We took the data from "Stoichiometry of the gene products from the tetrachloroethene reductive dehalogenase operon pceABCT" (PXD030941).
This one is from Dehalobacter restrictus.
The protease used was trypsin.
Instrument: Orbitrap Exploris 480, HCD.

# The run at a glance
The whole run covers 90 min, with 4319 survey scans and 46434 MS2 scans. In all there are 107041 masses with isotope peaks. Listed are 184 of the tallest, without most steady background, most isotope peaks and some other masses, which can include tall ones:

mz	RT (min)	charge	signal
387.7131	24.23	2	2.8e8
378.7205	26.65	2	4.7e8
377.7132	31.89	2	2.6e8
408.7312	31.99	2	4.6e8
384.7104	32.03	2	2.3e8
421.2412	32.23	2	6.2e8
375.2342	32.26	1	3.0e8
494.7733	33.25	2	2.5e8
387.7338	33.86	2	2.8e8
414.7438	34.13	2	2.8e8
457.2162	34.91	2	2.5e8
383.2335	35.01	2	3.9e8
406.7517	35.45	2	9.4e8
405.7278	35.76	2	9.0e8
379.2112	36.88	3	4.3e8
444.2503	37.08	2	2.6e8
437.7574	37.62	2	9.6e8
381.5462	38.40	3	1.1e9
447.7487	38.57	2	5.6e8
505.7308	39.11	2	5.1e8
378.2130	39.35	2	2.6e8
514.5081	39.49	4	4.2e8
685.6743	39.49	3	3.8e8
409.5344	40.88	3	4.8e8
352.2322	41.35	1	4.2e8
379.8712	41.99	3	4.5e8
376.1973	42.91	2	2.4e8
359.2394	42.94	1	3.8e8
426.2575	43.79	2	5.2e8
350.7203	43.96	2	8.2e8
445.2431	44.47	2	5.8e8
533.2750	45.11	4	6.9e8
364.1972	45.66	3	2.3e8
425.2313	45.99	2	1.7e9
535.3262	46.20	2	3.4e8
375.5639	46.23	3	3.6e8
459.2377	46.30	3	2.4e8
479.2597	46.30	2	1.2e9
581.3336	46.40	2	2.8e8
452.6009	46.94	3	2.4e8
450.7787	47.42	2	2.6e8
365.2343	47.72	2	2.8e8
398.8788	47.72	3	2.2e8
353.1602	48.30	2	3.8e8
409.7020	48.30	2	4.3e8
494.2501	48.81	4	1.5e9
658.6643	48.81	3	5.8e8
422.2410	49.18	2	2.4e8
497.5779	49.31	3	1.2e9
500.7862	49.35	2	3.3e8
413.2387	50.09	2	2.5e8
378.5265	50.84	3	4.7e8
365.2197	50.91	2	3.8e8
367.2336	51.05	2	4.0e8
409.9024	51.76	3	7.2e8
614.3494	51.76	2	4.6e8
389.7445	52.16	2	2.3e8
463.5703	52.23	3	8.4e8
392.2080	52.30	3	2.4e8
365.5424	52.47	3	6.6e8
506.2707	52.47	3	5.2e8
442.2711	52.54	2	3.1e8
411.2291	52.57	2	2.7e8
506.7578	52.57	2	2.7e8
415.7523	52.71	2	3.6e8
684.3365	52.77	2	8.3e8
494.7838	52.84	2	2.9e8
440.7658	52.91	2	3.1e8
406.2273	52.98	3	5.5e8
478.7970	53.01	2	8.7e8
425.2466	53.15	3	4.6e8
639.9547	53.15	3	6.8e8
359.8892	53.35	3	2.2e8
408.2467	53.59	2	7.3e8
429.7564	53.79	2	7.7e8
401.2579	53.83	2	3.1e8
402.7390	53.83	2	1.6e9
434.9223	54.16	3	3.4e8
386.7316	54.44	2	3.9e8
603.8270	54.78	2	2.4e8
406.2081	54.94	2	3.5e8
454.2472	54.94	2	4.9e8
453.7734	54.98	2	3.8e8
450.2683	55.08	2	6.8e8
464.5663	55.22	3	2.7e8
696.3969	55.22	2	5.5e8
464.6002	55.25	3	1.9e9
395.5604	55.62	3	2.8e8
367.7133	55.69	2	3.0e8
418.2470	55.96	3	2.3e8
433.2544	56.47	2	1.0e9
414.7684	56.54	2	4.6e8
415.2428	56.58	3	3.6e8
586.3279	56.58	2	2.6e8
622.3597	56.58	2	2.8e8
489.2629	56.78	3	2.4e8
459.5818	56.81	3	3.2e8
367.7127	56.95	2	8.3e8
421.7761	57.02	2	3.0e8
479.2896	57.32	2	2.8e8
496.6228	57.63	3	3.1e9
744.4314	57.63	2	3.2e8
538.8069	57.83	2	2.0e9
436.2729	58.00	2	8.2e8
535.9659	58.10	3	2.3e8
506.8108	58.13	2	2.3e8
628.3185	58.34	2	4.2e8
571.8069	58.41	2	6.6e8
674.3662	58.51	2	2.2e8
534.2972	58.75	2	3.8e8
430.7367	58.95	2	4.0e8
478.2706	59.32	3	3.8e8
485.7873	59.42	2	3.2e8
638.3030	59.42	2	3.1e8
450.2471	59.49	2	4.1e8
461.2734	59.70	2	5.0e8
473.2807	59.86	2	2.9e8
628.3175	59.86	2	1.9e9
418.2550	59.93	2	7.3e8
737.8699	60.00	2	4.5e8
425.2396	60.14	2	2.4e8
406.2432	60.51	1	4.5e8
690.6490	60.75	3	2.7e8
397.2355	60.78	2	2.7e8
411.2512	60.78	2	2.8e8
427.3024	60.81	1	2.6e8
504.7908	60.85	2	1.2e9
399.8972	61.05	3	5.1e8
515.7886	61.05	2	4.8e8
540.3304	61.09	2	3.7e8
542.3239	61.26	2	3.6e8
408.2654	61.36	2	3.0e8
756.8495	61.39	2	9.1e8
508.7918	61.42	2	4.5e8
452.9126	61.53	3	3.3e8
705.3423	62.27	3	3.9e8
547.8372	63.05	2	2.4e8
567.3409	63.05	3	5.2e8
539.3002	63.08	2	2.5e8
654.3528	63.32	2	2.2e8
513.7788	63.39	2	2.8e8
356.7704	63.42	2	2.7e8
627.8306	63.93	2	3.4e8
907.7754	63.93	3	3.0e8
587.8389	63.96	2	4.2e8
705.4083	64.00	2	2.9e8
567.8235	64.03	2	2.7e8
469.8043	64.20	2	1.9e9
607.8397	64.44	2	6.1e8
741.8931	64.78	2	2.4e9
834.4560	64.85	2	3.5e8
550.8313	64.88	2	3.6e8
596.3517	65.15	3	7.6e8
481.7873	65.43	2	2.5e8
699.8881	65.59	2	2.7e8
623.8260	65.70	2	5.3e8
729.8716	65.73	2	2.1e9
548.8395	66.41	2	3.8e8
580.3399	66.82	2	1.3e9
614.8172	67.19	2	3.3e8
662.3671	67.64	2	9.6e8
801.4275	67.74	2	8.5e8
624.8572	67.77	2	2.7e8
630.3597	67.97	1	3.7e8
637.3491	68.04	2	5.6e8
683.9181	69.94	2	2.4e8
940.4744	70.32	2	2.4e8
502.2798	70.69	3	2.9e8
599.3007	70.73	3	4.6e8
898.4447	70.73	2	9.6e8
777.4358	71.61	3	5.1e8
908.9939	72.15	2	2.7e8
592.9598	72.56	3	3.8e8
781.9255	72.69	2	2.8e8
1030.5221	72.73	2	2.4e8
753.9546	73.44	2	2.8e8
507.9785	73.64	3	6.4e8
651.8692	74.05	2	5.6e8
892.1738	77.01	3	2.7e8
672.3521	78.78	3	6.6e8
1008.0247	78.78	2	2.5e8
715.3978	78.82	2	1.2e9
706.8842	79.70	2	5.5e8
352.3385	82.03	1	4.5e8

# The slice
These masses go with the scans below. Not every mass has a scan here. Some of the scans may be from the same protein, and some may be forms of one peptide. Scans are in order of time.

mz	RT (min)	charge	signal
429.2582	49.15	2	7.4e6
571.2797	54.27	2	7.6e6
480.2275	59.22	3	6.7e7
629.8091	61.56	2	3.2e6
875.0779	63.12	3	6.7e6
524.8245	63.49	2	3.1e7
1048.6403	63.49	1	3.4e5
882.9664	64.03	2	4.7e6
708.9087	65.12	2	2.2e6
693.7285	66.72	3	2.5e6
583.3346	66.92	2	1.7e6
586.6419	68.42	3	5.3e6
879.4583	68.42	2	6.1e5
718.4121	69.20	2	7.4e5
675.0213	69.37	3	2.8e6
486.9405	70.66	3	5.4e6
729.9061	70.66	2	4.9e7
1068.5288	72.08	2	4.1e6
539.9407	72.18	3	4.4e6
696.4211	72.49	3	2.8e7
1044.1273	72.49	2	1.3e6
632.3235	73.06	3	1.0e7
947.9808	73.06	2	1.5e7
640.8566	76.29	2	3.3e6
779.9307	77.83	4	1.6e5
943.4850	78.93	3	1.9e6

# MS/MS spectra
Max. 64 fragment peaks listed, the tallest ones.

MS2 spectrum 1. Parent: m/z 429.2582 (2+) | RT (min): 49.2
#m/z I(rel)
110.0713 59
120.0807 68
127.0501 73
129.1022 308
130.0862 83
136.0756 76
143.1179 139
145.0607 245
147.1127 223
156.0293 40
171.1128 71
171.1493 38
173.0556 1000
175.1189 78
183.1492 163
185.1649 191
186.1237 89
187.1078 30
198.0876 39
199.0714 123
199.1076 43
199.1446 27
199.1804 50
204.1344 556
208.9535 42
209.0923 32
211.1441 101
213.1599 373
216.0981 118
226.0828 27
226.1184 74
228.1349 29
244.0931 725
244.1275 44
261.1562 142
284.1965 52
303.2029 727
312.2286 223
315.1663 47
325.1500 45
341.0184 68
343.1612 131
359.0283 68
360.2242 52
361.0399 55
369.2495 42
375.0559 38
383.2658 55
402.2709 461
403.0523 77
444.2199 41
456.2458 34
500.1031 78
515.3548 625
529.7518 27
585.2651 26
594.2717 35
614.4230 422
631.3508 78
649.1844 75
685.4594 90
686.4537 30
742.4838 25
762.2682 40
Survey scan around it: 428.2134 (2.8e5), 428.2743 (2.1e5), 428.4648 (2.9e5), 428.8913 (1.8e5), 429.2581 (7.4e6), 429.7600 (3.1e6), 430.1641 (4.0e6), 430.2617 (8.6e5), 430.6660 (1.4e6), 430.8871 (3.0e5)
Candidate peptides:
* DGAVIVVGK	very strong, 99%
Source protein: DegV family EDD domain-containing protein (GQ588_11935, A0A857DLL1)
Marked peaks: 173.0556 [b2]; 303.2029 [y3]; 244.0931 [b3]; 515.3548 [y5]; 204.1344 [y2]; 402.2709 [y4]; 614.4230 [y6]; 213.1599 [int VI]; 129.1022 [y1-18]; 145.0607 [a2]; 312.2286 [int VIV]; 147.1127 [y1]; 185.1649 [int VI-28]; 143.1179 [int AV-28]; 343.1612 [b4]; 216.0981 [a3]; 685.4594 [y7]; 186.1237 [y2-18]; 130.0862 [y1-17]; 171.1128 [int AV]; 383.2658 [int AVIV]; 284.1965 [int AVI]; 315.1663 [a4]; 325.1500 [b4-18]; 369.2495 [int IVVG]; 171.1493 [int VV-28]; 456.2458 [b5]; 187.1078 [y2-17]; 228.1349 [int GAV]; 199.1446 [int VV]; 226.0828 [b3-18]; 742.4838 [y8]

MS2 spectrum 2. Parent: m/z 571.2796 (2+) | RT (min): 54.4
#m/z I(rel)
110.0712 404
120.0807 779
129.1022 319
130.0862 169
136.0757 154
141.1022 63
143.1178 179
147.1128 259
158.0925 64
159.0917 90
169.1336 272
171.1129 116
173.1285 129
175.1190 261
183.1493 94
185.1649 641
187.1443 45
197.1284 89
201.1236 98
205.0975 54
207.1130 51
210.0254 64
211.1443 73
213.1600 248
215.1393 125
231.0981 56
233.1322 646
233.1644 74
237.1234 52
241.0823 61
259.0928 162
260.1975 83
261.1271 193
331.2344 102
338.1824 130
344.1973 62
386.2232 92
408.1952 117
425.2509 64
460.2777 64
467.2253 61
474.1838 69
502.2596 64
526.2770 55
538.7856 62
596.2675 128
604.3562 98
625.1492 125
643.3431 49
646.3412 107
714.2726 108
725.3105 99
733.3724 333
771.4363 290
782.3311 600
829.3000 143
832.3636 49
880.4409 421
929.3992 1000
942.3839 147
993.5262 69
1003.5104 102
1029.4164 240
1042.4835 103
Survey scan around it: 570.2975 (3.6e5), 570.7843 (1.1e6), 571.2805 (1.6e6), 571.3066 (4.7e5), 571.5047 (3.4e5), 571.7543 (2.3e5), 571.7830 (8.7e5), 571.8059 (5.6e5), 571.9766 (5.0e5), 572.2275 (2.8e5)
Candidate peptides:
* VLFGEEEYR	very strong, 99%
Source protein: DegV family EDD domain-containing protein (GQ588_11935, A0A857DLL1)
Marked peaks: 929.3992 [y7]; 120.0807 [imm F]; 185.1649 [a2]; 782.3311 [y6]; 175.1190 [y1]; 213.1600 [b2]; 136.0757 [imm Y]; 338.1824 [y2]; 596.2675 [y4]; 1042.4835 [y8]; 725.3105 [y5]; 158.0925 [y1-17]; 467.2253 [y3]
Apparently also in the isolation window: M(+15.99)LFSGEEALK, charge 2, m/z 570.78; its peaks: 147.1128 [y1]; 260.1975 [y2]; 261.1271 [b2]; 331.2344 [y3]; 408.1952 [b3]; 460.2777 [y4]; 646.3412 [y6]; 733.3724 [y7]; 880.4409 [y8]; 993.5262 [y9]

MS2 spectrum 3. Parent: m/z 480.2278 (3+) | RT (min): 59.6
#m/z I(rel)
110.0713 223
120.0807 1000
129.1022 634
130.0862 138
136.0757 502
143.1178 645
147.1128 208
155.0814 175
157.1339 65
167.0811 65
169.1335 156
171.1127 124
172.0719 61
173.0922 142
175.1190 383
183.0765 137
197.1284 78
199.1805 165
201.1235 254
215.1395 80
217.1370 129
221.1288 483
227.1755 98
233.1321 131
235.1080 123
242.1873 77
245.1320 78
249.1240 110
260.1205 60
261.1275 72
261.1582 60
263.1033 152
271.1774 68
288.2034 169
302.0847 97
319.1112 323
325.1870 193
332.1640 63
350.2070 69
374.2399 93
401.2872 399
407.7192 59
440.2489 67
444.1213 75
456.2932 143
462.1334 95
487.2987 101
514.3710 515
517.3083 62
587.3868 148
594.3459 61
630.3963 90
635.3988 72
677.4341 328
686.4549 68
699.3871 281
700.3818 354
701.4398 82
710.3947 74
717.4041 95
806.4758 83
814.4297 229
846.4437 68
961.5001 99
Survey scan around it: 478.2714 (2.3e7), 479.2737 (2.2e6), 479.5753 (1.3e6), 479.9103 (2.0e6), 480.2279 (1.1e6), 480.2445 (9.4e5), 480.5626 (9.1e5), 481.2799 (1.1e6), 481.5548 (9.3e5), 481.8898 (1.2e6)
Candidate peptides: none found

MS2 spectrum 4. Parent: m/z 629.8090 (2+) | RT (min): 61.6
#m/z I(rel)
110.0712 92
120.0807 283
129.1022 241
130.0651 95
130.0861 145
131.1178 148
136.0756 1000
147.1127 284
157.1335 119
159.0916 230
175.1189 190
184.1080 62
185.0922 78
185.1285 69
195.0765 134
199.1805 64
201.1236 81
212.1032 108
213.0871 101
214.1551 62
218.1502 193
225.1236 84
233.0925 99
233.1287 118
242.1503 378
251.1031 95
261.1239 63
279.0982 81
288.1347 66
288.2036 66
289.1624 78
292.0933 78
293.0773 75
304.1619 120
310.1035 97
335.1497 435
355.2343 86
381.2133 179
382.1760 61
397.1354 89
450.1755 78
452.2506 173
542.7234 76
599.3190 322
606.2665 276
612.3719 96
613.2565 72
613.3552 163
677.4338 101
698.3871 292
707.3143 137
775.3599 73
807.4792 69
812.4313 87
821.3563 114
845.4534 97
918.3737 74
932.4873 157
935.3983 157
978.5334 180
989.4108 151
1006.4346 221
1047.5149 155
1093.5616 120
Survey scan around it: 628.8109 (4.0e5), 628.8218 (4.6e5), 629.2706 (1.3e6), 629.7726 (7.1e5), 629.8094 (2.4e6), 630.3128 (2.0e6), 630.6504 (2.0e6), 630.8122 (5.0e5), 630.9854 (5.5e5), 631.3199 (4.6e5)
Candidate peptides:
* NPDSFVFAYAK	very strong, 99%
Source protein: isochorismate synthase (GQ588_09785, A0A857DK73)
Marked peaks: 136.0756 [imm Y]; 599.3190 [y5]; 698.3871 [y6]; 147.1127 [y1]; 120.0807 [imm F]; 129.1022 [y1-18]; 218.1502 [y2]; 381.2133 [y3]; 452.2506 [y4]; 932.4873 [y8]; 1047.5149 [y9]; 130.0861 [y1-17]; 195.0765 [b2-17]; 212.1032 [b2]; 213.0871 [int PD]; 845.4534 [y7]; 310.1035 [b3-17]; 397.1354 [b4-17]; 201.1236 [y2-17]; 185.0922 [int PD-28]; 184.1080 [a2]; 382.1760 [int FAY]

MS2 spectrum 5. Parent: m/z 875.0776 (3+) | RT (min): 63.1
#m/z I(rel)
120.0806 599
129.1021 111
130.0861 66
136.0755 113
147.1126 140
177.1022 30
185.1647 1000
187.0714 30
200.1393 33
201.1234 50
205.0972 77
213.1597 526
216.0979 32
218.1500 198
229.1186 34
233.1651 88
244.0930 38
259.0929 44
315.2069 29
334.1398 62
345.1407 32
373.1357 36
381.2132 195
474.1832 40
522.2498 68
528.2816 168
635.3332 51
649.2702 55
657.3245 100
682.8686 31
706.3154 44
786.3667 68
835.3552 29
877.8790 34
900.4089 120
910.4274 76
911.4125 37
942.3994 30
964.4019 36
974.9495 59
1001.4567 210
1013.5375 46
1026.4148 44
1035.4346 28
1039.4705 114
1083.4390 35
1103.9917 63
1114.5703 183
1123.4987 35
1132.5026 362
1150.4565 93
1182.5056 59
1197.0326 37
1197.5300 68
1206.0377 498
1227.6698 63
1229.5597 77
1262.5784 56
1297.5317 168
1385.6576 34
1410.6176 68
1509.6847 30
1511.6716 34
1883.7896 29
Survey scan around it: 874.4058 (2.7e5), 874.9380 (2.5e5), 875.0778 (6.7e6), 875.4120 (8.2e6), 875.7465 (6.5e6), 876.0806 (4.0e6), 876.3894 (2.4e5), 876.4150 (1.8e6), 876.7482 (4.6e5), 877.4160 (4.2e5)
Candidate peptides:
* VLFGEEEYRDGVDITNEEFYAK	very strong, 99%
Source protein: DegV family EDD domain-containing protein (GQ588_11935, A0A857DLL1)
Marked peaks: 185.1647 [a2]; 120.0806 [imm F]; 213.1597 [b2]; 1206.0377 [y20^2+]; 1132.5026 [y19^2+]; 1001.4567 [y8]; 218.1500 [y2]; 381.2132 [y3]; 528.2816 [y4]; 147.1126 [y1]; 900.4089 [y7]; 1039.4705 [y17^2+]; 136.0755 [imm Y]; 129.1021 [y1-18]; 657.3245 [y5]; 1229.5597 [y10]; 205.0972 [int FG]; 910.4274 [y15^2+]; 1197.5300 [y20-17^2+]; 786.3667 [y6]; 130.0861 [y1-17]; 1103.9917 [y18^2+]; 334.1398 [int FGE]; 974.9495 [y16^2+]; 1262.5784 [y21^2+]; 201.1234 [y2-17]; 259.0929 [int EE]; 474.1832 [int TNEE]; 244.0930 [int NE]; 1197.0326 [y20-18^2+]; 373.1357 [int NEE]; 1123.4987 [y19-18^2+]; 1385.6576 [y12]; 229.1186 [int DI]; 200.1393 [y2-18]; 345.1407 [int TNE]; 216.0979 [int TN]; 177.1022 [int FG-28]; 1509.6847 [b13]; 187.0714 [int GE]

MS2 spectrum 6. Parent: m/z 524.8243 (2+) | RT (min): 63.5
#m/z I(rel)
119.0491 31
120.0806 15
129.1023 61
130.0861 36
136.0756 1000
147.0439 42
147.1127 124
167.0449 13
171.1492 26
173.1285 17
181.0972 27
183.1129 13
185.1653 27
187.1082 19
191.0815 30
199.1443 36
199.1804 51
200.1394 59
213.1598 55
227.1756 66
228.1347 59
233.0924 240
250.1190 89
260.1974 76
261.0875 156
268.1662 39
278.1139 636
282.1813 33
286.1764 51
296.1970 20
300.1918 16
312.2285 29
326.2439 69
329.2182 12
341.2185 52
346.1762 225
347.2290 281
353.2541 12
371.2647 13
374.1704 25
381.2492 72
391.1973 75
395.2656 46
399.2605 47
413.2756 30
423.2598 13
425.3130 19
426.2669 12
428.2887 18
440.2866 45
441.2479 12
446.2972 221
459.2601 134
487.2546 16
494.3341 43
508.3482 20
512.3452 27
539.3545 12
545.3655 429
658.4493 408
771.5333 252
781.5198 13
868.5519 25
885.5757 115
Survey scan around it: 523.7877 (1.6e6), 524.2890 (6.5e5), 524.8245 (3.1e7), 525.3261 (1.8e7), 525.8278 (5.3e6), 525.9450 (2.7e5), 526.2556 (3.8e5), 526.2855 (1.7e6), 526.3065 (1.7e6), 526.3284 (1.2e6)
Candidate peptides:
* YNIIVVSLK	very strong, 99%
Source protein: DegV family EDD domain-containing protein (GQ588_11935, A0A857DLL1)
Marked peaks: 136.0756 [imm Y]; 278.1139 [b2]; 545.3655 [y5]; 658.4493 [y6]; 347.2290 [y3]; 771.5333 [y7]; 446.2972 [y4]; 261.0875 [b2-17]; 147.1127 [y1]; 885.5757 [y8]; 250.1190 [a2]; 260.1974 [y2]; 391.1973 [b3]; 326.2439 [int IIV]; 227.1756 [int II]; 129.1023 [y1-18]; 200.1394 [int NI-28]; 228.1347 [int NI]; 213.1598 [int IV]; 341.2185 [int NII]; 286.1764 [int VVS]; 199.1804 [int II-28]; 399.2605 [int IVVS]; 440.2866 [int NIIV]; 268.1662 [int VVS-18]; 130.0861 [y1-17]; 199.1443 [int VV]; 282.1813 [int VSL-18]; 312.2285 [int IVV]; 185.1653 [int IV-28]; 171.1492 [int VV-28]; 868.5519 [y8-17]; 374.1704 [b3-17]; 187.1082 [int VS]; 425.3130 [int IIVV]; 428.2887 [y4-18]; 300.1918 [int VSL]; 487.2546 [b4-17]; 329.2182 [y3-18]

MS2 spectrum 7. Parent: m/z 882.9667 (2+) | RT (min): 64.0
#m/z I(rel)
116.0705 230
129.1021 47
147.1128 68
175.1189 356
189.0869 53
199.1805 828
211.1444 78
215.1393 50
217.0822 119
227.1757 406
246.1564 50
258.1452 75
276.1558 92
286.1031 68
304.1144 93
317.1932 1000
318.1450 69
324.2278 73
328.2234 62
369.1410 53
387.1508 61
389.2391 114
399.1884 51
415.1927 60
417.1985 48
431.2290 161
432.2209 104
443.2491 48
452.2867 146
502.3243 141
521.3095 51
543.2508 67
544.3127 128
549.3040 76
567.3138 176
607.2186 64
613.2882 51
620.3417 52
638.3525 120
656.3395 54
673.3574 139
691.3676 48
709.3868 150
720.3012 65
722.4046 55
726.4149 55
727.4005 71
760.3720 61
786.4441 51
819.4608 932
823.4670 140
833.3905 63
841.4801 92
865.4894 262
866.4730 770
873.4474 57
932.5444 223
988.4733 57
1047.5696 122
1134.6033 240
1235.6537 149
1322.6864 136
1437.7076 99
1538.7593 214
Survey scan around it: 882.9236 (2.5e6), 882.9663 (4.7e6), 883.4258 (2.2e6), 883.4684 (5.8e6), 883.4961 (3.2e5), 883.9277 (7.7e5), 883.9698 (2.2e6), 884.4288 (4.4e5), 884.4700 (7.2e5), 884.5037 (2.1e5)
Candidate peptides:
* IITDSTSDLPGYLIEK	very strong, 99%
Source protein: DegV family EDD domain-containing protein (GQ588_11935, A0A857DLL1)
Marked peaks: 819.4608 [y7]; 199.1805 [a2]; 227.1757 [b2]; 1134.6033 [y10]; 932.5444 [y8]; 1538.7593 [y14]; 431.2290 [int LPGY]; 1235.6537 [y11]; 502.3243 [y4]; 673.3574 [int PGYLIE]; 1322.6864 [y12]; 544.3127 [int PGYLI]; 1047.5696 [y9]; 217.0822 [int TD]; 389.2391 [y3]; 1437.7076 [y13]; 304.1144 [int TDS]; 276.1558 [y2]; 211.1444 [int LP]; 258.1452 [y2-18]; 318.1450 [int PGY]; 147.1128 [y1]; 286.1031 [int TDS-18]; 833.3905 [b8]; 328.2234 [b3]; 722.4046 [y6]; 189.0869 [int ST]; 215.1393 [int IT]; 443.2491 [b4]; 417.1985 [int ITDS]; 129.1021 [y1-18]

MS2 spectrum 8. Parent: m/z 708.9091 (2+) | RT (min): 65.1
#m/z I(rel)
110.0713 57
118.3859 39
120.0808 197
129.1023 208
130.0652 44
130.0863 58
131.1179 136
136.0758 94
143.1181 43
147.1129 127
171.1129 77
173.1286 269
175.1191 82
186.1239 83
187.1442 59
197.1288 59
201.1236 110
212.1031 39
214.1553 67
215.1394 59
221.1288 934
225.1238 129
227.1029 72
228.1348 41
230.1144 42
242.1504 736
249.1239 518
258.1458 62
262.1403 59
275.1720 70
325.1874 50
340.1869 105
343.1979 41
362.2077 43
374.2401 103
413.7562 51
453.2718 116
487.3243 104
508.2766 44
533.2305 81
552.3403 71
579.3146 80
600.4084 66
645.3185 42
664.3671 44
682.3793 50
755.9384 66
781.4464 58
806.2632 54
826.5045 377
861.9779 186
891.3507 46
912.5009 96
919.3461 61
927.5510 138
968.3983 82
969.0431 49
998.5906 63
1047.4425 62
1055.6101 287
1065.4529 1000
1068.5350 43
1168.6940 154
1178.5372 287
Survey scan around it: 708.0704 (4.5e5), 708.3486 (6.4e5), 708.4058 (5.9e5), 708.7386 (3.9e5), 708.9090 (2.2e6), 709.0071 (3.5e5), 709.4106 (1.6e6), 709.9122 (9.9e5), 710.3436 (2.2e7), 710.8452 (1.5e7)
Candidate peptides:
* TFLGATPEILVQK	very strong, 99%
Source protein: isochorismate synthase (GQ588_09785, A0A857DK73)
Marked peaks: 221.1288 [a2]; 242.1504 [int LGA]; 249.1239 [b2]; 826.5045 [y7]; 1055.6101 [y10]; 129.1023 [y1-18]; 120.0808 [imm F]; 1168.6940 [y11]; 927.5510 [y8]; 147.1129 [y1]; 453.2718 [int PEIL]; 340.1869 [int PEI]; 487.3243 [y4]; 374.2401 [y3]; 552.3403 [int PEILV]; 275.1720 [y2]; 600.4084 [y5]; 998.5906 [y9]; 258.1458 [y2-17]; 130.0863 [y1-17]; 413.7562 [y7^2+]; 362.2077 [b3]; 230.1144 [int GAT]; 343.1979 [int LGAT]; 212.1031 [int GAT-18]

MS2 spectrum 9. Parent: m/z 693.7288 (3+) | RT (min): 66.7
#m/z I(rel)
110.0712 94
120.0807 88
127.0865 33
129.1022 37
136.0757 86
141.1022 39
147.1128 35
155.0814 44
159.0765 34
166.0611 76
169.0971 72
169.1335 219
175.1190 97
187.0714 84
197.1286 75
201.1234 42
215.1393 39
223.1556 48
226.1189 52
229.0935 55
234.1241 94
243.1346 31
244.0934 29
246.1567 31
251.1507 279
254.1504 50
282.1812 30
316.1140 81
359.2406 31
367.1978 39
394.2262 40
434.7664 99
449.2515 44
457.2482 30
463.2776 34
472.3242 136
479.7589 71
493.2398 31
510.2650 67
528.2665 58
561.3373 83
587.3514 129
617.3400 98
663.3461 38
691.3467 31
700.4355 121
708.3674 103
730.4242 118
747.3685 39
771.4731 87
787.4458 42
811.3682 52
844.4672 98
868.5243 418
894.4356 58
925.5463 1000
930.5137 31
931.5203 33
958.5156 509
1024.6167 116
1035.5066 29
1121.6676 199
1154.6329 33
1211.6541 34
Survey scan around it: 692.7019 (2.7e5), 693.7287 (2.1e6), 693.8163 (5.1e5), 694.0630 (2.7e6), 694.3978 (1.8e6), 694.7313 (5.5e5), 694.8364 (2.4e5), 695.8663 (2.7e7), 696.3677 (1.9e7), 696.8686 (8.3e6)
Candidate peptides:
* LHPTPALGGNPVGPALDIIAR	very strong, 99%
Source protein: isochorismate synthase (GQ588_09785, A0A857DK73)
Marked peaks: 925.5463 [y9]; 958.5156 [b10]; 868.5243 [y8]; 251.1507 [b2]; 169.1335 [int PV-28]; 1121.6676 [y11]; 472.3242 [y4]; 587.3514 [y5]; 700.4355 [y6]; 730.4242 [b7]; 1024.6167 [y10]; 434.7664 [y8^2+]; 844.4672 [b9]; 617.3400 [b6]; 175.1190 [y1]; 110.0712 [imm H]; 771.4731 [y7]; 561.3373 [y11^2+]; 197.1286 [int PV]; 169.0971 [int PA]; 479.7589 [b10^2+]; 510.2650 [int PALGGN]; 229.0935 [int GGN]; 226.1189 [int GPA]; 254.1504 [int PVG]; 223.1556 [a2]; 155.0814 [int GP]; 449.2515 [b4]; 787.4458 [b8]; 394.2262 [b8^2+]; 367.1978 [int PTPA]; 141.1022 [int PA-28]; 463.2776 [y9^2+]; 1211.6541 [b13]; 127.0865 [int GP-28]; 931.5203 [a10 13C]; 1154.6329 [b12]; 246.1567 [y2]; 930.5137 [a10]; 359.2406 [y3]; 282.1812 [int PAL]

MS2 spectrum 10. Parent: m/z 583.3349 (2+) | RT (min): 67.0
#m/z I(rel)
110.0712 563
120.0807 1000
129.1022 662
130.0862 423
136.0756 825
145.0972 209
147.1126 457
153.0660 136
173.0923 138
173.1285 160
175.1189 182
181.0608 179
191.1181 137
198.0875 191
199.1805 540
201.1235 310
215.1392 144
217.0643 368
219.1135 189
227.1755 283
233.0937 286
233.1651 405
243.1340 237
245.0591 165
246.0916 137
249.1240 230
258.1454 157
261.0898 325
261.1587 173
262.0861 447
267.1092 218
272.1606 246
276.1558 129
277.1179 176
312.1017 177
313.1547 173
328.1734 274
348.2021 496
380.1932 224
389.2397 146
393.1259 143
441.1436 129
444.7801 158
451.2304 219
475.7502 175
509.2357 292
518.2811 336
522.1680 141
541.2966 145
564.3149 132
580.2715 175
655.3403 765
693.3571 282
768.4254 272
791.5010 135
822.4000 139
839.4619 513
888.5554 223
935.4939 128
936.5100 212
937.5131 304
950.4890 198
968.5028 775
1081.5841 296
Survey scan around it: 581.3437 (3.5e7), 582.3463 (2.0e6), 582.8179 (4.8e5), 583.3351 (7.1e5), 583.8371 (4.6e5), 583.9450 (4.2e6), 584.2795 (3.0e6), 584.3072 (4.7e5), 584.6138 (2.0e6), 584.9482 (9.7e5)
Candidate peptides:
* YNPSIILAFK	strong, 90%
Source protein: Helix-turn-helix domain-containing protein (GQ588_09320, A0A857DK27)
Marked peaks: 120.0807 [imm F]; 136.0756 [imm Y]; 129.1022 [y1-18]; 147.1126 [y1]; 130.0862 [y1-17]; 261.0898 [b2-17]; 888.5554 [y8]; 444.7801 [y8^2+]; 791.5010 [y7]
Apparently also in the isolation window: M(+15.99)NMEFIEAIHELEK, charge 3, m/z 583.94; its peaks: 262.0861 [b2]; 276.1558 [y2]; 389.2397 [y3]; 393.1259 [b3]; 518.2811 [y4]; 522.1680 [b4]; 655.3403 [y5]; 768.4254 [y6]; 839.4619 [y7]; 968.5028 [y8]; 1081.5841 [y9]

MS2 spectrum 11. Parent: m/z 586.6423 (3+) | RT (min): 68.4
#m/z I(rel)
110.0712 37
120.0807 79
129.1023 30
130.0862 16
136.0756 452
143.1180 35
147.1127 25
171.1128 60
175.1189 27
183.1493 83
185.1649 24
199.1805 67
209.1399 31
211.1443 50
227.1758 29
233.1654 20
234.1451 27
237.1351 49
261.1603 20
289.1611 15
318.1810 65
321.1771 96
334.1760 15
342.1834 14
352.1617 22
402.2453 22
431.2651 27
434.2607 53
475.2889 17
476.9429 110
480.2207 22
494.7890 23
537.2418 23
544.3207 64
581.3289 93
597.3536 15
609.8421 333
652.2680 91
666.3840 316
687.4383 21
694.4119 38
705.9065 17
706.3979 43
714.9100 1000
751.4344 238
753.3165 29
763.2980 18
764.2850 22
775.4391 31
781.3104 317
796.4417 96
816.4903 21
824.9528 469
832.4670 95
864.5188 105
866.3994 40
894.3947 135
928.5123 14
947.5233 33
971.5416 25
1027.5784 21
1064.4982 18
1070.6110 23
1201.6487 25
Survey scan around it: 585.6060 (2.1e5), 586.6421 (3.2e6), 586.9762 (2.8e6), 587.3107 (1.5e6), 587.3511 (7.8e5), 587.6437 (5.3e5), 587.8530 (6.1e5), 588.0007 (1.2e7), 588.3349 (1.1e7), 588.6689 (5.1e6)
Candidate peptides:
* HVDQGDEIIGIFISSK	very strong, 99%
Source protein: DegV family EDD domain-containing protein (GQ588_11935, A0A857DLL1)
Marked peaks: 781.3104 [b7]; 751.4344 [y7]; 894.3947 [b8]; 864.5188 [y8]; 321.1771 [y3]; 581.3289 [y5]; 652.2680 [b6]; 120.0807 [imm F]; 318.1810 [int GIF]; 434.2607 [y4]; 237.1351 [b2]; 866.3994 [a8]; 694.4119 [y6]; 110.0712 [imm H]; 209.1399 [a2]; 129.1023 [y1-18]; 753.3165 [a7]; 234.1451 [y2]; 431.2651 [int IGIF]; 147.1127 [y1]; 537.2418 [b5]; 480.2207 [b4]; 764.2850 [b7-17]; 352.1617 [b3]; 1064.4982 [b10]; 763.2980 [b7-18]; 130.0862 [y1-17]

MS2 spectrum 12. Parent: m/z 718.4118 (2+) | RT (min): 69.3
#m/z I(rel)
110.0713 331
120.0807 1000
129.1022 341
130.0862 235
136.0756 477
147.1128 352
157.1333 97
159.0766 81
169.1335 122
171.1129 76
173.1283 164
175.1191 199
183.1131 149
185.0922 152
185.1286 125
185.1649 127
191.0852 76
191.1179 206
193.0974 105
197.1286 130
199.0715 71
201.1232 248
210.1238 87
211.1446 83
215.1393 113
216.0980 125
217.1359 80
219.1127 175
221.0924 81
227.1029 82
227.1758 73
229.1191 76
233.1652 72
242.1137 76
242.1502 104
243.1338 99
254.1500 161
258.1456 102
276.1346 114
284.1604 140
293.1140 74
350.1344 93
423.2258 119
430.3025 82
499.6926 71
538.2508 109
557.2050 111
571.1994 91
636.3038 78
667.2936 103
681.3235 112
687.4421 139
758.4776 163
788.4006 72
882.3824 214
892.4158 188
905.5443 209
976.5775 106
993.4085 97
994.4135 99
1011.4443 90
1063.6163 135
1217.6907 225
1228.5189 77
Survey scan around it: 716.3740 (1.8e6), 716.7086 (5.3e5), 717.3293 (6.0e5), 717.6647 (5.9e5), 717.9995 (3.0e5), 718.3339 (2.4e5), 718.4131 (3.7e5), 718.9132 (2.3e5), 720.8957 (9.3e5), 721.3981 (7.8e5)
Candidate peptides:
* LSATSAFAGSILGIK	very strong, 99%
Source protein: DegV family EDD domain-containing protein (GQ588_11935, A0A857DLL1)
Marked peaks: 120.0807 [imm F]; 147.1128 [y1]; 129.1022 [y1-18]; 201.1232 [b2]; 130.0862 [y1-17]; 1217.6907 [y13-18]; 905.5443 [y9]; 173.1283 [a2]; 758.4776 [y8]; 254.1500 [b3-18]; 183.1131 [b2-18]; 687.4421 [y7]; 1063.6163 [y11]; 216.0980 [int AGS]; 276.1346 [int FAG]; 976.5775 [y10]; 258.1456 [int GSI]; 430.3025 [y4]; 788.4006 [b9-18]

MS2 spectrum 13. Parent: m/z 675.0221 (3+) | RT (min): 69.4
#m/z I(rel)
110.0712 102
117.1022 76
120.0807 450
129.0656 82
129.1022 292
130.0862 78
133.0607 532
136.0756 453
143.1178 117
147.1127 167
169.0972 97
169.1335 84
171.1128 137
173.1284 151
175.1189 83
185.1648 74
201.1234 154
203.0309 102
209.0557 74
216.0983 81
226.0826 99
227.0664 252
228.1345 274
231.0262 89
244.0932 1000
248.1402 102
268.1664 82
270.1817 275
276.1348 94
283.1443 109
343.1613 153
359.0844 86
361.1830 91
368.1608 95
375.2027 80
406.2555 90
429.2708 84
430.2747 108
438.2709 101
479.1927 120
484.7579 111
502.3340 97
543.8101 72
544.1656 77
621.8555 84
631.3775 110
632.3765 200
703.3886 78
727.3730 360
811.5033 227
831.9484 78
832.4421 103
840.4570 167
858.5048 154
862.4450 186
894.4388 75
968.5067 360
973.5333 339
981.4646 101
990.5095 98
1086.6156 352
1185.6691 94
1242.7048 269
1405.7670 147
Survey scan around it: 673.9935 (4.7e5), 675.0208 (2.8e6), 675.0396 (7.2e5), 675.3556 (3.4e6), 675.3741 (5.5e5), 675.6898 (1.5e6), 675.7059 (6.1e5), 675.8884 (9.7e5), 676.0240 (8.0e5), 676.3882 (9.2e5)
Candidate peptides:
* DQVQFYGVIDNLENLKK	very strong, 99%
Source protein: DegV family EDD domain-containing protein (GQ588_11935, A0A857DLL1)
Marked peaks: 244.0932 [b2]; 136.0756 [imm Y]; 120.0807 [imm F]; 1086.6156 [y9]; 973.5333 [y8]; 129.1022 [y1-18]; 270.1817 [int GVI]; 228.1345 [int QV]; 1242.7048 [y11]; 227.0664 [b2-17]; 147.1127 [y1]; 858.5048 [y7]; 343.1613 [b3]; 1405.7670 [y12]; 631.3775 [y5]; 832.4421 [y14-17^2+]; 248.1402 [int QF-28]; 226.0826 [b2-18]; 502.3340 [y4]; 368.1608 [int FYG]; 276.1348 [int QF]; 621.8555 [y11^2+]; 216.0983 [a2]; 375.2027 [int VQF]; 130.0862 [y1-17]; 703.3886 [y12^2+]; 831.9484 [y14-18^2+]; 543.8101 [y9^2+]

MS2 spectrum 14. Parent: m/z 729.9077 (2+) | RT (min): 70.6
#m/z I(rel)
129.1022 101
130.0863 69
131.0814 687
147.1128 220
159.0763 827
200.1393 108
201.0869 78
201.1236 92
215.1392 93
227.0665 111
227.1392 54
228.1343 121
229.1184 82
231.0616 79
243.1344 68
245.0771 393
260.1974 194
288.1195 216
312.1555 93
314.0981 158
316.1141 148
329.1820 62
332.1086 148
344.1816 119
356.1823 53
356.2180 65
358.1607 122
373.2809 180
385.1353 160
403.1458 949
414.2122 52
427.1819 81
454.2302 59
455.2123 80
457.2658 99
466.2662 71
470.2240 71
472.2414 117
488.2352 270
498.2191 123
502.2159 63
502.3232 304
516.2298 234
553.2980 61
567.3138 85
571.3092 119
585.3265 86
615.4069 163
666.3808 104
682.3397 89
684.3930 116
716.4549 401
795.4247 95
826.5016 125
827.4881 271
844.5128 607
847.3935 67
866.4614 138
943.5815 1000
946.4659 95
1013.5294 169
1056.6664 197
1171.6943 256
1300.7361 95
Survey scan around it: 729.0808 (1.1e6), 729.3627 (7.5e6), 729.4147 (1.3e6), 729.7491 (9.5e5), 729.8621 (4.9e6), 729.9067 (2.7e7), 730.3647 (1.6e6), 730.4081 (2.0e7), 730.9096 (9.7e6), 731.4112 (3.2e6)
Candidate peptides:
* SAEDIVQTIEILK	very strong, 99%
Source protein: DegV family EDD domain-containing protein (GQ588_11935, A0A857DLL1)
Marked peaks: 943.5815 [y8]; 403.1458 [b4]; 159.0763 [b2]; 131.0814 [a2]; 844.5128 [y7]; 716.4549 [y6]; 245.0771 [int ED]; 502.3232 [y4]; 827.4881 [y7-17]; 488.2352 [a5]; 1171.6943 [y10]; 516.2298 [b5]; 147.1128 [y1]; 288.1195 [b3]; 1056.6664 [y9]; 260.1974 [y2]; 373.2809 [y3]; 615.4069 [y5]; 385.1353 [b4-18]; 316.1141 [int AED]; 826.5016 [y7-18]; 498.2191 [b5-18]; 358.1607 [int EDI]; 228.1343 [int VQ]; 344.1816 [int TIE]; 472.2414 [int QTIE]; 227.0665 [int ED-18]; 200.1393 [int VQ-28]; 129.1022 [y1-18]; 457.2658 [int TIEI]; 1300.7361 [y11]; 215.1392 [int TI]; 201.1236 [int DI-28]; 229.1184 [int DI]; 201.0869 [int AE]; 130.0863 [y1-17]; 243.1344 [int IE]; 356.2180 [int IEI]; 329.1820 [int VQT]

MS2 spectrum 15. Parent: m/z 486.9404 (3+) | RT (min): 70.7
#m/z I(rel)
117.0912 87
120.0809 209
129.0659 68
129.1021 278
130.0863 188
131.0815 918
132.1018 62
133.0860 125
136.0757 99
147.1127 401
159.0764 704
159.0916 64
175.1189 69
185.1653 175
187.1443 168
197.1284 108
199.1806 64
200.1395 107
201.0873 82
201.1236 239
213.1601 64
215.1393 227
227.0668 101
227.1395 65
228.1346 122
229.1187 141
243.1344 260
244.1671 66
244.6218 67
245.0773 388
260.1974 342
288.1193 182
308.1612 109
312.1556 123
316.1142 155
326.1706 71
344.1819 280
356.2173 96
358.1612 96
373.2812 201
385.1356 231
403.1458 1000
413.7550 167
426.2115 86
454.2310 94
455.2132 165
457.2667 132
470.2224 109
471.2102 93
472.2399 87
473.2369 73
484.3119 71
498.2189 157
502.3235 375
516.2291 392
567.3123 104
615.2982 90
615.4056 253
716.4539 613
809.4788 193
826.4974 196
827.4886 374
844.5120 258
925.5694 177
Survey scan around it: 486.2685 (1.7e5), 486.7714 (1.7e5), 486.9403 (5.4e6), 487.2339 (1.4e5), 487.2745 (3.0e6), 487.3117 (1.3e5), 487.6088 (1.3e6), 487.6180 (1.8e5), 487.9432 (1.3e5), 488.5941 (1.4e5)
The same neutral mass as scan 14, in a different charge state and at about the same time. The peaks in common include scan 14's b5, y1, y2, y3, y4, y5, y6 and y7.
Candidate peptides:
* SAEDIVQTIEILK	very strong, 99%
Source protein: DegV family EDD domain-containing protein (GQ588_11935, A0A857DLL1)
Marked peaks: 403.1458 [b4]; 131.0815 [a2]; 159.0764 [b2]; 716.4539 [y6]; 147.1127 [y1]; 516.2291 [b5]; 245.0773 [int ED]; 502.3235 [y4]; 827.4886 [y7-17]; 260.1974 [y2]; 344.1819 [int TIE]; 129.1021 [y1-18]; 243.1344 [int IE]; 844.5120 [y7]; 615.4056 [y5]; 201.1236 [int DI-28]; 385.1356 [b4-18]; 215.1393 [int TI]; 373.2812 [y3]; 826.4974 [y7-18]; 130.0863 [y1-17]; 288.1193 [b3]; 925.5694 [y8-18]; 185.1653 [int IV-28]; 187.1443 [y3^2+]; 413.7550 [y7-18^2+]; 498.2189 [b5-18]; 316.1142 [int AED]; 229.1187 [int DI]; 457.2667 [int TIEI]; 228.1346 [int VQ]; 197.1284 [int TI-18]; 200.1395 [int VQ-28]; 227.0668 [int ED-18]; 356.2173 [int IEI]; 358.1612 [int EDI]; 615.2982 [b6]; 472.2399 [int QTIE]; 201.0873 [int AE]; 326.1706 [int TIE-18]; 484.3119 [y4-18]; 213.1601 [int IV]

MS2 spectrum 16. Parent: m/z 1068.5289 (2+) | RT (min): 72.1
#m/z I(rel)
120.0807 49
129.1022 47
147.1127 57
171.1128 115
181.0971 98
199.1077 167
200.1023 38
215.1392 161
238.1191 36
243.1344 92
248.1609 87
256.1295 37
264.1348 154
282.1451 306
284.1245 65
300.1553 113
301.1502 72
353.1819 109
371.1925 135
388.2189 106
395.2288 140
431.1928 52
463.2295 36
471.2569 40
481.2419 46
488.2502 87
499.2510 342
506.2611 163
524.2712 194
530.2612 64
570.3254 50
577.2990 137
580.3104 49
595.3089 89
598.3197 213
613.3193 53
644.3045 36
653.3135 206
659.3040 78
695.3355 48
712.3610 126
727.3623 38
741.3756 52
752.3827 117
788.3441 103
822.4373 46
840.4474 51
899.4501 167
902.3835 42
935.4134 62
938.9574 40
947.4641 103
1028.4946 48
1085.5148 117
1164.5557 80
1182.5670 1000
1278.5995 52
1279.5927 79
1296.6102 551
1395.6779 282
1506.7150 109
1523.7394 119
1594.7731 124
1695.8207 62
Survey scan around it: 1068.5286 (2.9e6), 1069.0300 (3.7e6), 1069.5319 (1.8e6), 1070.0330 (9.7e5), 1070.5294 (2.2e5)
Candidate peptides:
* ELPTTAQVNPGEFVEEFTK	very strong, 99%
Source protein: DegV family EDD domain-containing protein (GQ588_11935, A0A857DLL1)
Marked peaks: 1182.5670 [y10]; 1296.6102 [y11]; 499.2510 [int PTTAQ]; 282.1451 [int PTT-18]; 1395.6779 [y12]; 598.3197 [int PTTAQV]; 653.3135 [y5]; 524.2712 [y4]; 899.4501 [y7]; 199.1077 [int PT]; 506.2611 [y4-18]; 215.1392 [a2]; 395.2288 [y3]; 371.1925 [int PTTA]; 1594.7731 [y14]; 1523.7394 [y13]; 1085.5148 [y9]; 752.3827 [y6]; 171.1128 [int PT-28]; 300.1553 [int PTT]; 1506.7150 [y13-17]; 947.4641 [y17^2+]; 181.0971 [int PT-18]; 243.1344 [b2]; 595.3089 [b6-18]; 248.1609 [y2]; 1164.5557 [y10-18]; 1279.5927 [y11-17]; 659.3040 [int PGEFVE]; 301.1502 [int TAQ]; 284.1245 [int PGE]; 530.2612 [int PGEFV]; 1695.8207 [y15]; 147.1127 [y1]; 613.3193 [b6]; 741.3756 [b7]; 431.1928 [int PGEF]; 1278.5995 [y11-18]; 840.4474 [b8]; 120.0807 [imm F]; 1028.4946 [y8]; 129.1022 [y1-18]; 822.4373 [b8-18]; 938.9574 [y17-17^2+]; 200.1023 [int AQ]

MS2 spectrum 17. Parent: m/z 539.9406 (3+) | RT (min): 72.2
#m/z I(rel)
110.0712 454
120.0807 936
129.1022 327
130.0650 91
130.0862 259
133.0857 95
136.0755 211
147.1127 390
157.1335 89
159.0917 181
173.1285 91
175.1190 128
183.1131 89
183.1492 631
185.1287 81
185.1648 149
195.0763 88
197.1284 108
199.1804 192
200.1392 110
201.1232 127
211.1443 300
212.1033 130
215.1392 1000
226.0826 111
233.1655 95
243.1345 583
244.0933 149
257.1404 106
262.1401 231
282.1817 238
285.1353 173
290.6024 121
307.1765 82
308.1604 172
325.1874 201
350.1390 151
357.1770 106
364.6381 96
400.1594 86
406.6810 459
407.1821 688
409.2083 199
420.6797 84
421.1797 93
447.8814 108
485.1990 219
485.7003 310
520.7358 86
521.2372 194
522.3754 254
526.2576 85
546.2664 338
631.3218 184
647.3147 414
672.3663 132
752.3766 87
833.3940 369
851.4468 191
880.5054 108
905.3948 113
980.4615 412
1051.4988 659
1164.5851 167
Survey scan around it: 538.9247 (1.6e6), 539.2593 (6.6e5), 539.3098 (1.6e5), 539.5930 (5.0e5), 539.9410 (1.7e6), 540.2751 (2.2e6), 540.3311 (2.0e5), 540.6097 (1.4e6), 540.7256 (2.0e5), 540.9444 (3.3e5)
Candidate peptides:
* LENPLAFWTHFDK	very strong, 99%
Source protein: isochorismate synthase (GQ588_09785, A0A857DK73)
Marked peaks: 215.1392 [a2]; 120.0807 [imm F]; 1051.4988 [y8]; 183.1492 [int PL-28]; 243.1345 [b2]; 110.0712 [imm H]; 647.3147 [y5]; 980.4615 [y7]; 147.1127 [y1]; 833.3940 [y6]; 546.2664 [y4]; 129.1022 [y1-18]; 211.1443 [int PL]; 130.0862 [y1-17]; 282.1817 [int PLA]; 262.1401 [y2]; 325.1874 [int NPL]; 409.2083 [y3]; 631.3218 [y10^2+]; 159.0917 [imm W]; 285.1353 [int HF]; 1164.5851 [y9]; 244.0933 [int EN]; 212.1033 [int NP]; 226.0826 [int EN-18]; 257.1404 [int HF-28]; 357.1770 [b3]; 157.1335 [int LA-28]; 400.1594 [int HFD]; 526.2576 [y8^2+]; 185.1287 [int LA]

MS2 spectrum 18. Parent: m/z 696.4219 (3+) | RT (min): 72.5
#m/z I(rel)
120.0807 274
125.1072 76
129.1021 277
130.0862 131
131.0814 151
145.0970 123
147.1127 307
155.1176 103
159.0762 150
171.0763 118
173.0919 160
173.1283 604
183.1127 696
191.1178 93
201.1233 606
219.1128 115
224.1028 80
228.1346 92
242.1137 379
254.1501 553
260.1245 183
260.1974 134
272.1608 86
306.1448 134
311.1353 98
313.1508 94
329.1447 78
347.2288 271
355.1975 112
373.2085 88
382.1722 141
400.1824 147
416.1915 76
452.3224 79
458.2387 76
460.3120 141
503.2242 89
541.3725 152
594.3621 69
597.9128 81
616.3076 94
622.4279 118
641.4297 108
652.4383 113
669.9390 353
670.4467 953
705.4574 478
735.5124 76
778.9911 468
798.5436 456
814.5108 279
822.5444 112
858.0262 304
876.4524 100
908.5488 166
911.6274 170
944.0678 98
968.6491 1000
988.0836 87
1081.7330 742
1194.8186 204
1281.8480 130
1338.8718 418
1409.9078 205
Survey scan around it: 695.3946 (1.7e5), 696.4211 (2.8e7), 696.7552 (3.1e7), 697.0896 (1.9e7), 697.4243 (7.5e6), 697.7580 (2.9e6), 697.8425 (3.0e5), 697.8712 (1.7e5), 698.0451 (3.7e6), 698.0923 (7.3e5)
Compared with scan 12, this peptide measures about 651.43 Da heavier. The peaks in common include that scan's b2 and y1. Moved by the same mass: scan 12's y4 to 1081.7330 (y10 here), y7 to 1338.8718 (y13 here), y8 to 1409.9078 (y14 here).
Candidate peptides:
* LSATSAFAGSILGIKPIISIK	very strong, 99%
Source protein: DegV family EDD domain-containing protein (GQ588_11935, A0A857DLL1)
Marked peaks: 968.6491 [y9]; 670.4467 [y6]; 1081.7330 [y10]; 183.1127 [b2-18]; 201.1233 [b2]; 173.1283 [a2]; 254.1501 [b3-18]; 705.4574 [y14^2+]; 778.9911 [y15^2+]; 798.5436 [y7]; 1338.8718 [y13]; 242.1137 [int SAT-18]; 669.9390 [y13^2+]; 147.1127 [y1]; 858.0262 [y17^2+]; 814.5108 [y16^2+]; 129.1021 [y1-18]; 120.0807 [imm F]; 347.2288 [y3]; 1409.9078 [y14]; 1194.8186 [y11]; 260.1245 [int SAT]; 911.6274 [y8]; 908.5488 [y18^2+]; 173.0919 [int AT]; 541.3725 [y10^2+]; 131.0814 [int SA-28]; 159.0762 [int SA]; 460.3120 [y4]; 306.1448 [int SAF]; 260.1974 [y2]; 130.0862 [y1-17]; 1281.8480 [y12]; 145.0970 [int AT-28]; 219.1128 [int AF]; 652.4383 [y6-18]; 355.1975 [b4-18]; 641.4297 [y12^2+]; 944.0678 [y19^2+]; 191.1178 [int AF-28]; 373.2085 [b4]; 272.1608 [b3]; 597.9128 [y11^2+]; 452.3224 [int IKPI]

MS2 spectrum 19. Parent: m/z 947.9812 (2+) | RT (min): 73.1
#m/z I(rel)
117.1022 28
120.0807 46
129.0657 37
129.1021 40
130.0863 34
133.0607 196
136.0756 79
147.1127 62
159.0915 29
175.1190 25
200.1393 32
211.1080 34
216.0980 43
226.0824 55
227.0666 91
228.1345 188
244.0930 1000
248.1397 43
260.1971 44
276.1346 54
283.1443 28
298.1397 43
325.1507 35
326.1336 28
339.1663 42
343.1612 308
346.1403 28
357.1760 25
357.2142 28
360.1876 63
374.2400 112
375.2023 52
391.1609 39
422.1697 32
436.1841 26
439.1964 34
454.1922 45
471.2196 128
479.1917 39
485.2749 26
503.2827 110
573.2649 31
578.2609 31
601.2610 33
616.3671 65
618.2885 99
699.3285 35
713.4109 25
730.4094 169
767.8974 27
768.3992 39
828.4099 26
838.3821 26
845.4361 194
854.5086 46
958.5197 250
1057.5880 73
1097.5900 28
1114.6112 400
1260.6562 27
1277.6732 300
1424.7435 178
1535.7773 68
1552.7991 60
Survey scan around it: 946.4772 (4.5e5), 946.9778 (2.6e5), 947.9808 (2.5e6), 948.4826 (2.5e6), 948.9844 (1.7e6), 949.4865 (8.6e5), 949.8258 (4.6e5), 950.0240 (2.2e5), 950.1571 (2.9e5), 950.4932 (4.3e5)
Against scan 13, this peptide measures about 128.10 Da lighter. The peaks in common include that scan's b2, b3 and y1. Moved by the same mass: that scan's y4 to 374.2400 (y3 here), y5 to 503.2827 (y4 here), y7 to 730.4094 (y6 here), y8 to 845.4361 (y7 here), y9 to 958.5197 (y8 here).
Candidate peptides:
* DQVQFYGVIDNLENLK	very strong, 99%
Source protein: DegV family EDD domain-containing protein (GQ588_11935, A0A857DLL1)
Marked peaks: 244.0930 [b2]; 1114.6112 [y10]; 343.1612 [b3]; 1277.6732 [y11]; 958.5197 [y8]; 845.4361 [y7]; 228.1345 [int QV]; 1424.7435 [y12]; 730.4094 [y6]; 471.2196 [b4]; 374.2400 [y3]; 503.2827 [y4]; 618.2885 [b5]; 227.0666 [b2-17]; 136.0756 [imm Y]; 1057.5880 [y9]; 1535.7773 [y13-17]; 616.3671 [y5]; 147.1127 [y1]; 1552.7991 [y13]; 226.0824 [b2-18]; 276.1346 [int QF]; 375.2023 [int VQF]; 120.0807 [imm F]; 454.1922 [b4-17]; 260.1971 [y2]; 216.0980 [a2]; 248.1397 [int QF-28]; 339.1663 [int NLE-18]; 129.1021 [y1-18]; 768.3992 [y13-18^2+ 13C]; 325.1507 [b3-18]; 130.0863 [y1-17]; 439.1964 [int QFY]; 601.2610 [b5-17]; 200.1393 [int QV-28]; 357.2142 [y3-17]; 1097.5900 [y10-17]; 326.1336 [b3-17]; 1260.6562 [y11-17]; 767.8974 [y13-18^2+]; 485.2749 [y4-18]; 828.4099 [y7-17]; 357.1760 [int NLE]

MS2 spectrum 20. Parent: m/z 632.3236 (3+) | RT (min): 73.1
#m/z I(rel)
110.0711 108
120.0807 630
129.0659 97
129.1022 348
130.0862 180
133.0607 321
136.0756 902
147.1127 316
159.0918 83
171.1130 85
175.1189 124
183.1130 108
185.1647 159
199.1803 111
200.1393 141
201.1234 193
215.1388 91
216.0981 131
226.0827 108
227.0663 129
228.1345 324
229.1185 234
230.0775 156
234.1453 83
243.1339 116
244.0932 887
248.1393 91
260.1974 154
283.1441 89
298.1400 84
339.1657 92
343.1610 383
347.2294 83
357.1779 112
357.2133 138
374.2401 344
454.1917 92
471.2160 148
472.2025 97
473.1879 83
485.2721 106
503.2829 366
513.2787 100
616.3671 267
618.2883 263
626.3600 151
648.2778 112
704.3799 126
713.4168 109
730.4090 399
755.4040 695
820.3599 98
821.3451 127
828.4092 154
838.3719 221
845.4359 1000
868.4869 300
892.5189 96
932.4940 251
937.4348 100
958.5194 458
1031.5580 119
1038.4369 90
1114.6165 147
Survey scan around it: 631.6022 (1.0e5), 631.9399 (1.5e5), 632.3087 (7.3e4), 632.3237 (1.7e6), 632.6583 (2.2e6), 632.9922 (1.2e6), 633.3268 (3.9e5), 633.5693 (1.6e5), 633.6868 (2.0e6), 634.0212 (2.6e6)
Same neutral mass as scan 19, at another charge and at about the same time. Shared peaks include scan 19's y2, y3, y4, y5, y6, y7, y8 and y10.
Candidate peptides:
* DQVQFYGVIDNLENLK	very strong, 99%
Source protein: DegV family EDD domain-containing protein (GQ588_11935, A0A857DLL1)
Marked peaks: 845.4359 [y7]; 136.0756 [imm Y]; 244.0932 [b2]; 120.0807 [imm F]; 958.5194 [y8]; 730.4090 [y6]; 343.1610 [b3]; 503.2829 [y4]; 129.1022 [y1-18]; 374.2401 [y3]; 228.1345 [int QV]; 147.1127 [y1]; 616.3671 [y5]; 618.2883 [b5]; 229.1185 [int ID]; 838.3719 [b7]; 201.1234 [int ID-28]; 130.0862 [y1-17]; 230.0775 [int DN]; 260.1974 [y2]; 828.4092 [y7-17]; 471.2160 [b4]; 1114.6165 [y10]; 200.1393 [int QV-28]; 357.2133 [y3-17]; 216.0981 [a2]; 227.0663 [b2-17]; 821.3451 [b7-17]; 243.1339 [int LE]; 357.1779 [int NLE]; 226.0827 [b2-18]; 485.2721 [y4-18]; 937.4348 [b8]; 820.3599 [b7-18]; 472.2025 [int DNLE]; 454.1917 [b4-17]; 339.1657 [int NLE-18]; 215.1388 [int LE-28]

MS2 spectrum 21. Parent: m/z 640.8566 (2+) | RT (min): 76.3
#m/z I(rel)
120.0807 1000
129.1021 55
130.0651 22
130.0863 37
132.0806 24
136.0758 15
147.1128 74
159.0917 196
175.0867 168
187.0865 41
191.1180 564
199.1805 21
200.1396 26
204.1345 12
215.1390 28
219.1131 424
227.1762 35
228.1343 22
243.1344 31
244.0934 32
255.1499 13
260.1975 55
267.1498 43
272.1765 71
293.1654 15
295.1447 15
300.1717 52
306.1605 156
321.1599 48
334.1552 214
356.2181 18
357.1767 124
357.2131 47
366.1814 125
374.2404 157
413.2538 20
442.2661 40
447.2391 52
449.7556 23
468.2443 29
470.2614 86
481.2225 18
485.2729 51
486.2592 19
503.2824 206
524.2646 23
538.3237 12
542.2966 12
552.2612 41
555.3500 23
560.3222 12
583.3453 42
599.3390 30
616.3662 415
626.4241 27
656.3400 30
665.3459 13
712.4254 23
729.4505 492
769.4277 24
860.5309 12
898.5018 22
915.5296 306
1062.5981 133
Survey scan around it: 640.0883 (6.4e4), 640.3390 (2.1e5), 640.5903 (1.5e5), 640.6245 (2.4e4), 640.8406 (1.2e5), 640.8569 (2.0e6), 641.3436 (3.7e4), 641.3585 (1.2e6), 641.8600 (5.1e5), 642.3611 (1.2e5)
Candidate peptides:
* AFFWILENLK	very strong, 99%
Source protein: DegV family EDD domain-containing protein (GQ588_11935, A0A857DLL1)
Marked peaks: 120.0807 [imm F]; 191.1180 [a2]; 729.4505 [y6]; 219.1131 [b2]; 616.3662 [y5]; 915.5296 [y7]; 334.1552 [int FW]; 503.2824 [y4]; 159.0917 [imm W]; 374.2404 [y3]; 306.1605 [int FW-28]; 1062.5981 [y8]; 366.1814 [b3]; 357.1767 [int LEN]; 470.2614 [int ILEN]; 147.1128 [y1]; 260.1975 [y2]; 129.1021 [y1-18]; 447.2391 [int FWI]; 300.1717 [y5-17^2+]; 485.2729 [y4-18]; 357.2131 [y3-17]; 267.1498 [int FF-28]; 552.2612 [b4]; 130.0863 [y1-17]; 227.1762 [int IL]; 244.0934 [int EN]; 243.1344 [int LE]; 599.3390 [y5-17]; 215.1390 [int LE-28]; 200.1396 [int NL-28]; 449.7556 [y7-17^2+]; 712.4254 [y6-17]; 524.2646 [a4]; 228.1343 [int NL]; 898.5018 [y7-17]; 199.1805 [int IL-28]; 413.2538 [int WIL]; 486.2592 [y4-17]; 356.2181 [int ILE]; 481.2225 [int FFW]; 295.1447 [int FF]; 665.3459 [b5]; 560.3222 [int FWIL]; 542.2966 [int WILE]

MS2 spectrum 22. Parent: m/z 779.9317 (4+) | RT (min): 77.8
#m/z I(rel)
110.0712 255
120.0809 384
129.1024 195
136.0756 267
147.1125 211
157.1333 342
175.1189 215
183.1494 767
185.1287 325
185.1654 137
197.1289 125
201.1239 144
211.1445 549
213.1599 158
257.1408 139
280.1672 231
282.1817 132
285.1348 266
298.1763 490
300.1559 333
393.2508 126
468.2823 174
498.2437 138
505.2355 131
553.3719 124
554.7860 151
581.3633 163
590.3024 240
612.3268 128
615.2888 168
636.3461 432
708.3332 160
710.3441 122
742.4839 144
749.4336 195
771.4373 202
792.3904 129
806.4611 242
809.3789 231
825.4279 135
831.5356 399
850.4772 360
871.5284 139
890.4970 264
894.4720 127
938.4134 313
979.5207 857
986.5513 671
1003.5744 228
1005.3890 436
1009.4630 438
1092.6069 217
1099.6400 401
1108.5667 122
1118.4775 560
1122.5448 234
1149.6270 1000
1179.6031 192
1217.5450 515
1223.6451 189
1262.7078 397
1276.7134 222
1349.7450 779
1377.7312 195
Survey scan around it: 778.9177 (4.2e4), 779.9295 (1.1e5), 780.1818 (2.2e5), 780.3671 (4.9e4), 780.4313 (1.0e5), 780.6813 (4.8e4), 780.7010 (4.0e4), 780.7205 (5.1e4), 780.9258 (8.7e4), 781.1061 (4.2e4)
Candidate peptides: no confident match

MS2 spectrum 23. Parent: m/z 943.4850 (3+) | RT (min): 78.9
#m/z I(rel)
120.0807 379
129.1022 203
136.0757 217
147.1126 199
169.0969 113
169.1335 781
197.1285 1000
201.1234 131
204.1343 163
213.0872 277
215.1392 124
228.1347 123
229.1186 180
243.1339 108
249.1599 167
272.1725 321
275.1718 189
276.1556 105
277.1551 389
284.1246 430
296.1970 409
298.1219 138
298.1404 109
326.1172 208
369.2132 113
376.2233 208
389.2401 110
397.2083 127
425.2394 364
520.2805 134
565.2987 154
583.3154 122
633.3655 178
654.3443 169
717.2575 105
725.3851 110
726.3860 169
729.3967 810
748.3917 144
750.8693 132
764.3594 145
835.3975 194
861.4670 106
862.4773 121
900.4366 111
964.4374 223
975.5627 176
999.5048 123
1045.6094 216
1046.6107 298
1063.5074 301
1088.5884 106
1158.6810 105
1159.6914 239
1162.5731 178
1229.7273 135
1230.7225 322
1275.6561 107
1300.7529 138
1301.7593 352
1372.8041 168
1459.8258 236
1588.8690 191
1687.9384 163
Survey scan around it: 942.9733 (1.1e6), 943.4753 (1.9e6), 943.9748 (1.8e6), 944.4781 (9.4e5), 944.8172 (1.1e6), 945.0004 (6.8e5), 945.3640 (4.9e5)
Candidate peptides:
* IYVIDSN(+0.98)SATFGLGLLVVEAAEM(+15.99)AAAGK at M+1	strong, 85%
Source protein: DegV family EDD domain-containing protein (GQ588_11935, A0A857DLL1)
Marked peaks: 277.1551 [b2]; 120.0807 [imm F]; 1063.5074 [y11]; 964.4374 [y10]; 136.0757 [imm Y]; 376.2233 [b3]; 129.1022 [y1-18]; 147.1126 [y1]; 835.3975 [y9]; 275.1718 [y3]; 1162.5731 [y12]; 249.1599 [a2]; 204.1343 [y2]; 764.3594 [y8]; 999.5048 [y11-64]; 228.1347 [int GLG]; 900.4366 [y10-64]; 1275.6561 [y13]

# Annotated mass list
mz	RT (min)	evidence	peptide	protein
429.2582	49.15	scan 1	DGAVIVVGK	DegV family EDD domain-containing protein (A0A857DLL1)
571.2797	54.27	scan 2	VLFGEEEYR	DegV family EDD domain-containing protein (A0A857DLL1)
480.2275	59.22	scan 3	unlabelled	-
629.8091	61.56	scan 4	NPDSFVFAYAK	isochorismate synthase (A0A857DK73)
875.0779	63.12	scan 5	VLFGEEEYRDGVDITNEEFYAK	DegV family EDD domain-containing protein (A0A857DLL1)
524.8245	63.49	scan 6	YNIIVVSLK	DegV family EDD domain-containing protein (A0A857DLL1)
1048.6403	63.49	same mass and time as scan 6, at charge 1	YNIIVVSLK	DegV family EDD domain-containing protein (A0A857DLL1)
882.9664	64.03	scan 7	IITDSTSDLPGYLIEK	DegV family EDD domain-containing protein (A0A857DLL1)
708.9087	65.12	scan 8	TFLGATPEILVQK	isochorismate synthase (A0A857DK73)
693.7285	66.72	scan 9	LHPTPALGGNPVGPALDIIAR	isochorismate synthase (A0A857DK73)
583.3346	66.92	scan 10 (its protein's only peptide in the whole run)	YNPSIILAFK	Helix-turn-helix domain-containing protein (A0A857DK27) (rests on one peptide)
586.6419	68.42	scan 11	HVDQGDEIIGIFISSK	DegV family EDD domain-containing protein (A0A857DLL1)
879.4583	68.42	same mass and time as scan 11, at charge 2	HVDQGDEIIGIFISSK	DegV family EDD domain-containing protein (A0A857DLL1)
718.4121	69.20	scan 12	LSATSAFAGSILGIK	DegV family EDD domain-containing protein (A0A857DLL1)
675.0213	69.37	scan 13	DQVQFYGVIDNLENLKK	DegV family EDD domain-containing protein (A0A857DLL1)
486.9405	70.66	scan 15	SAEDIVQTIEILK	DegV family EDD domain-containing protein (A0A857DLL1)
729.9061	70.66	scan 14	SAEDIVQTIEILK	DegV family EDD domain-containing protein (A0A857DLL1)
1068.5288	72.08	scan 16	ELPTTAQVNPGEFVEEFTK	DegV family EDD domain-containing protein (A0A857DLL1)
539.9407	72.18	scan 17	LENPLAFWTHFDK	isochorismate synthase (A0A857DK73)
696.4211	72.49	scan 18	LSATSAFAGSILGIKPIISIK	DegV family EDD domain-containing protein (A0A857DLL1)
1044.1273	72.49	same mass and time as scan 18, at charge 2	LSATSAFAGSILGIKPIISIK	DegV family EDD domain-containing protein (A0A857DLL1)
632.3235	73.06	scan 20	DQVQFYGVIDNLENLK	DegV family EDD domain-containing protein (A0A857DLL1)
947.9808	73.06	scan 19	DQVQFYGVIDNLENLK	DegV family EDD domain-containing protein (A0A857DLL1)
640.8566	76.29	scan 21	AFFWILENLK	DegV family EDD domain-containing protein (A0A857DLL1)
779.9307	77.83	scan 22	unlabelled	-
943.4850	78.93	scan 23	IYVIDSN(+0.98)SATFGLGLLVVEAAEM(+15.99)AAAGK at M+1	DegV family EDD domain-containing protein (A0A857DLL1)

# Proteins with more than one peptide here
- Scans 1, 2, 5, 6, 7, 11, 12, 13, 14, 15, 16, 18, 19, 20, 21 and 23: 14 peptides of DegV family EDD domain-containing protein (GQ588_11935, A0A857DLL1). These scans cover residues 5-51, 57-91, 111-168, 172-201 and 208-217 of its 279 residues.
- Scans 4, 8, 9 and 17: 4 peptides of isochorismate synthase (GQ588_09785, A0A857DK73). These scans cover residues 10-22, 178-188, 192-204 and 295-315 of its 387 residues.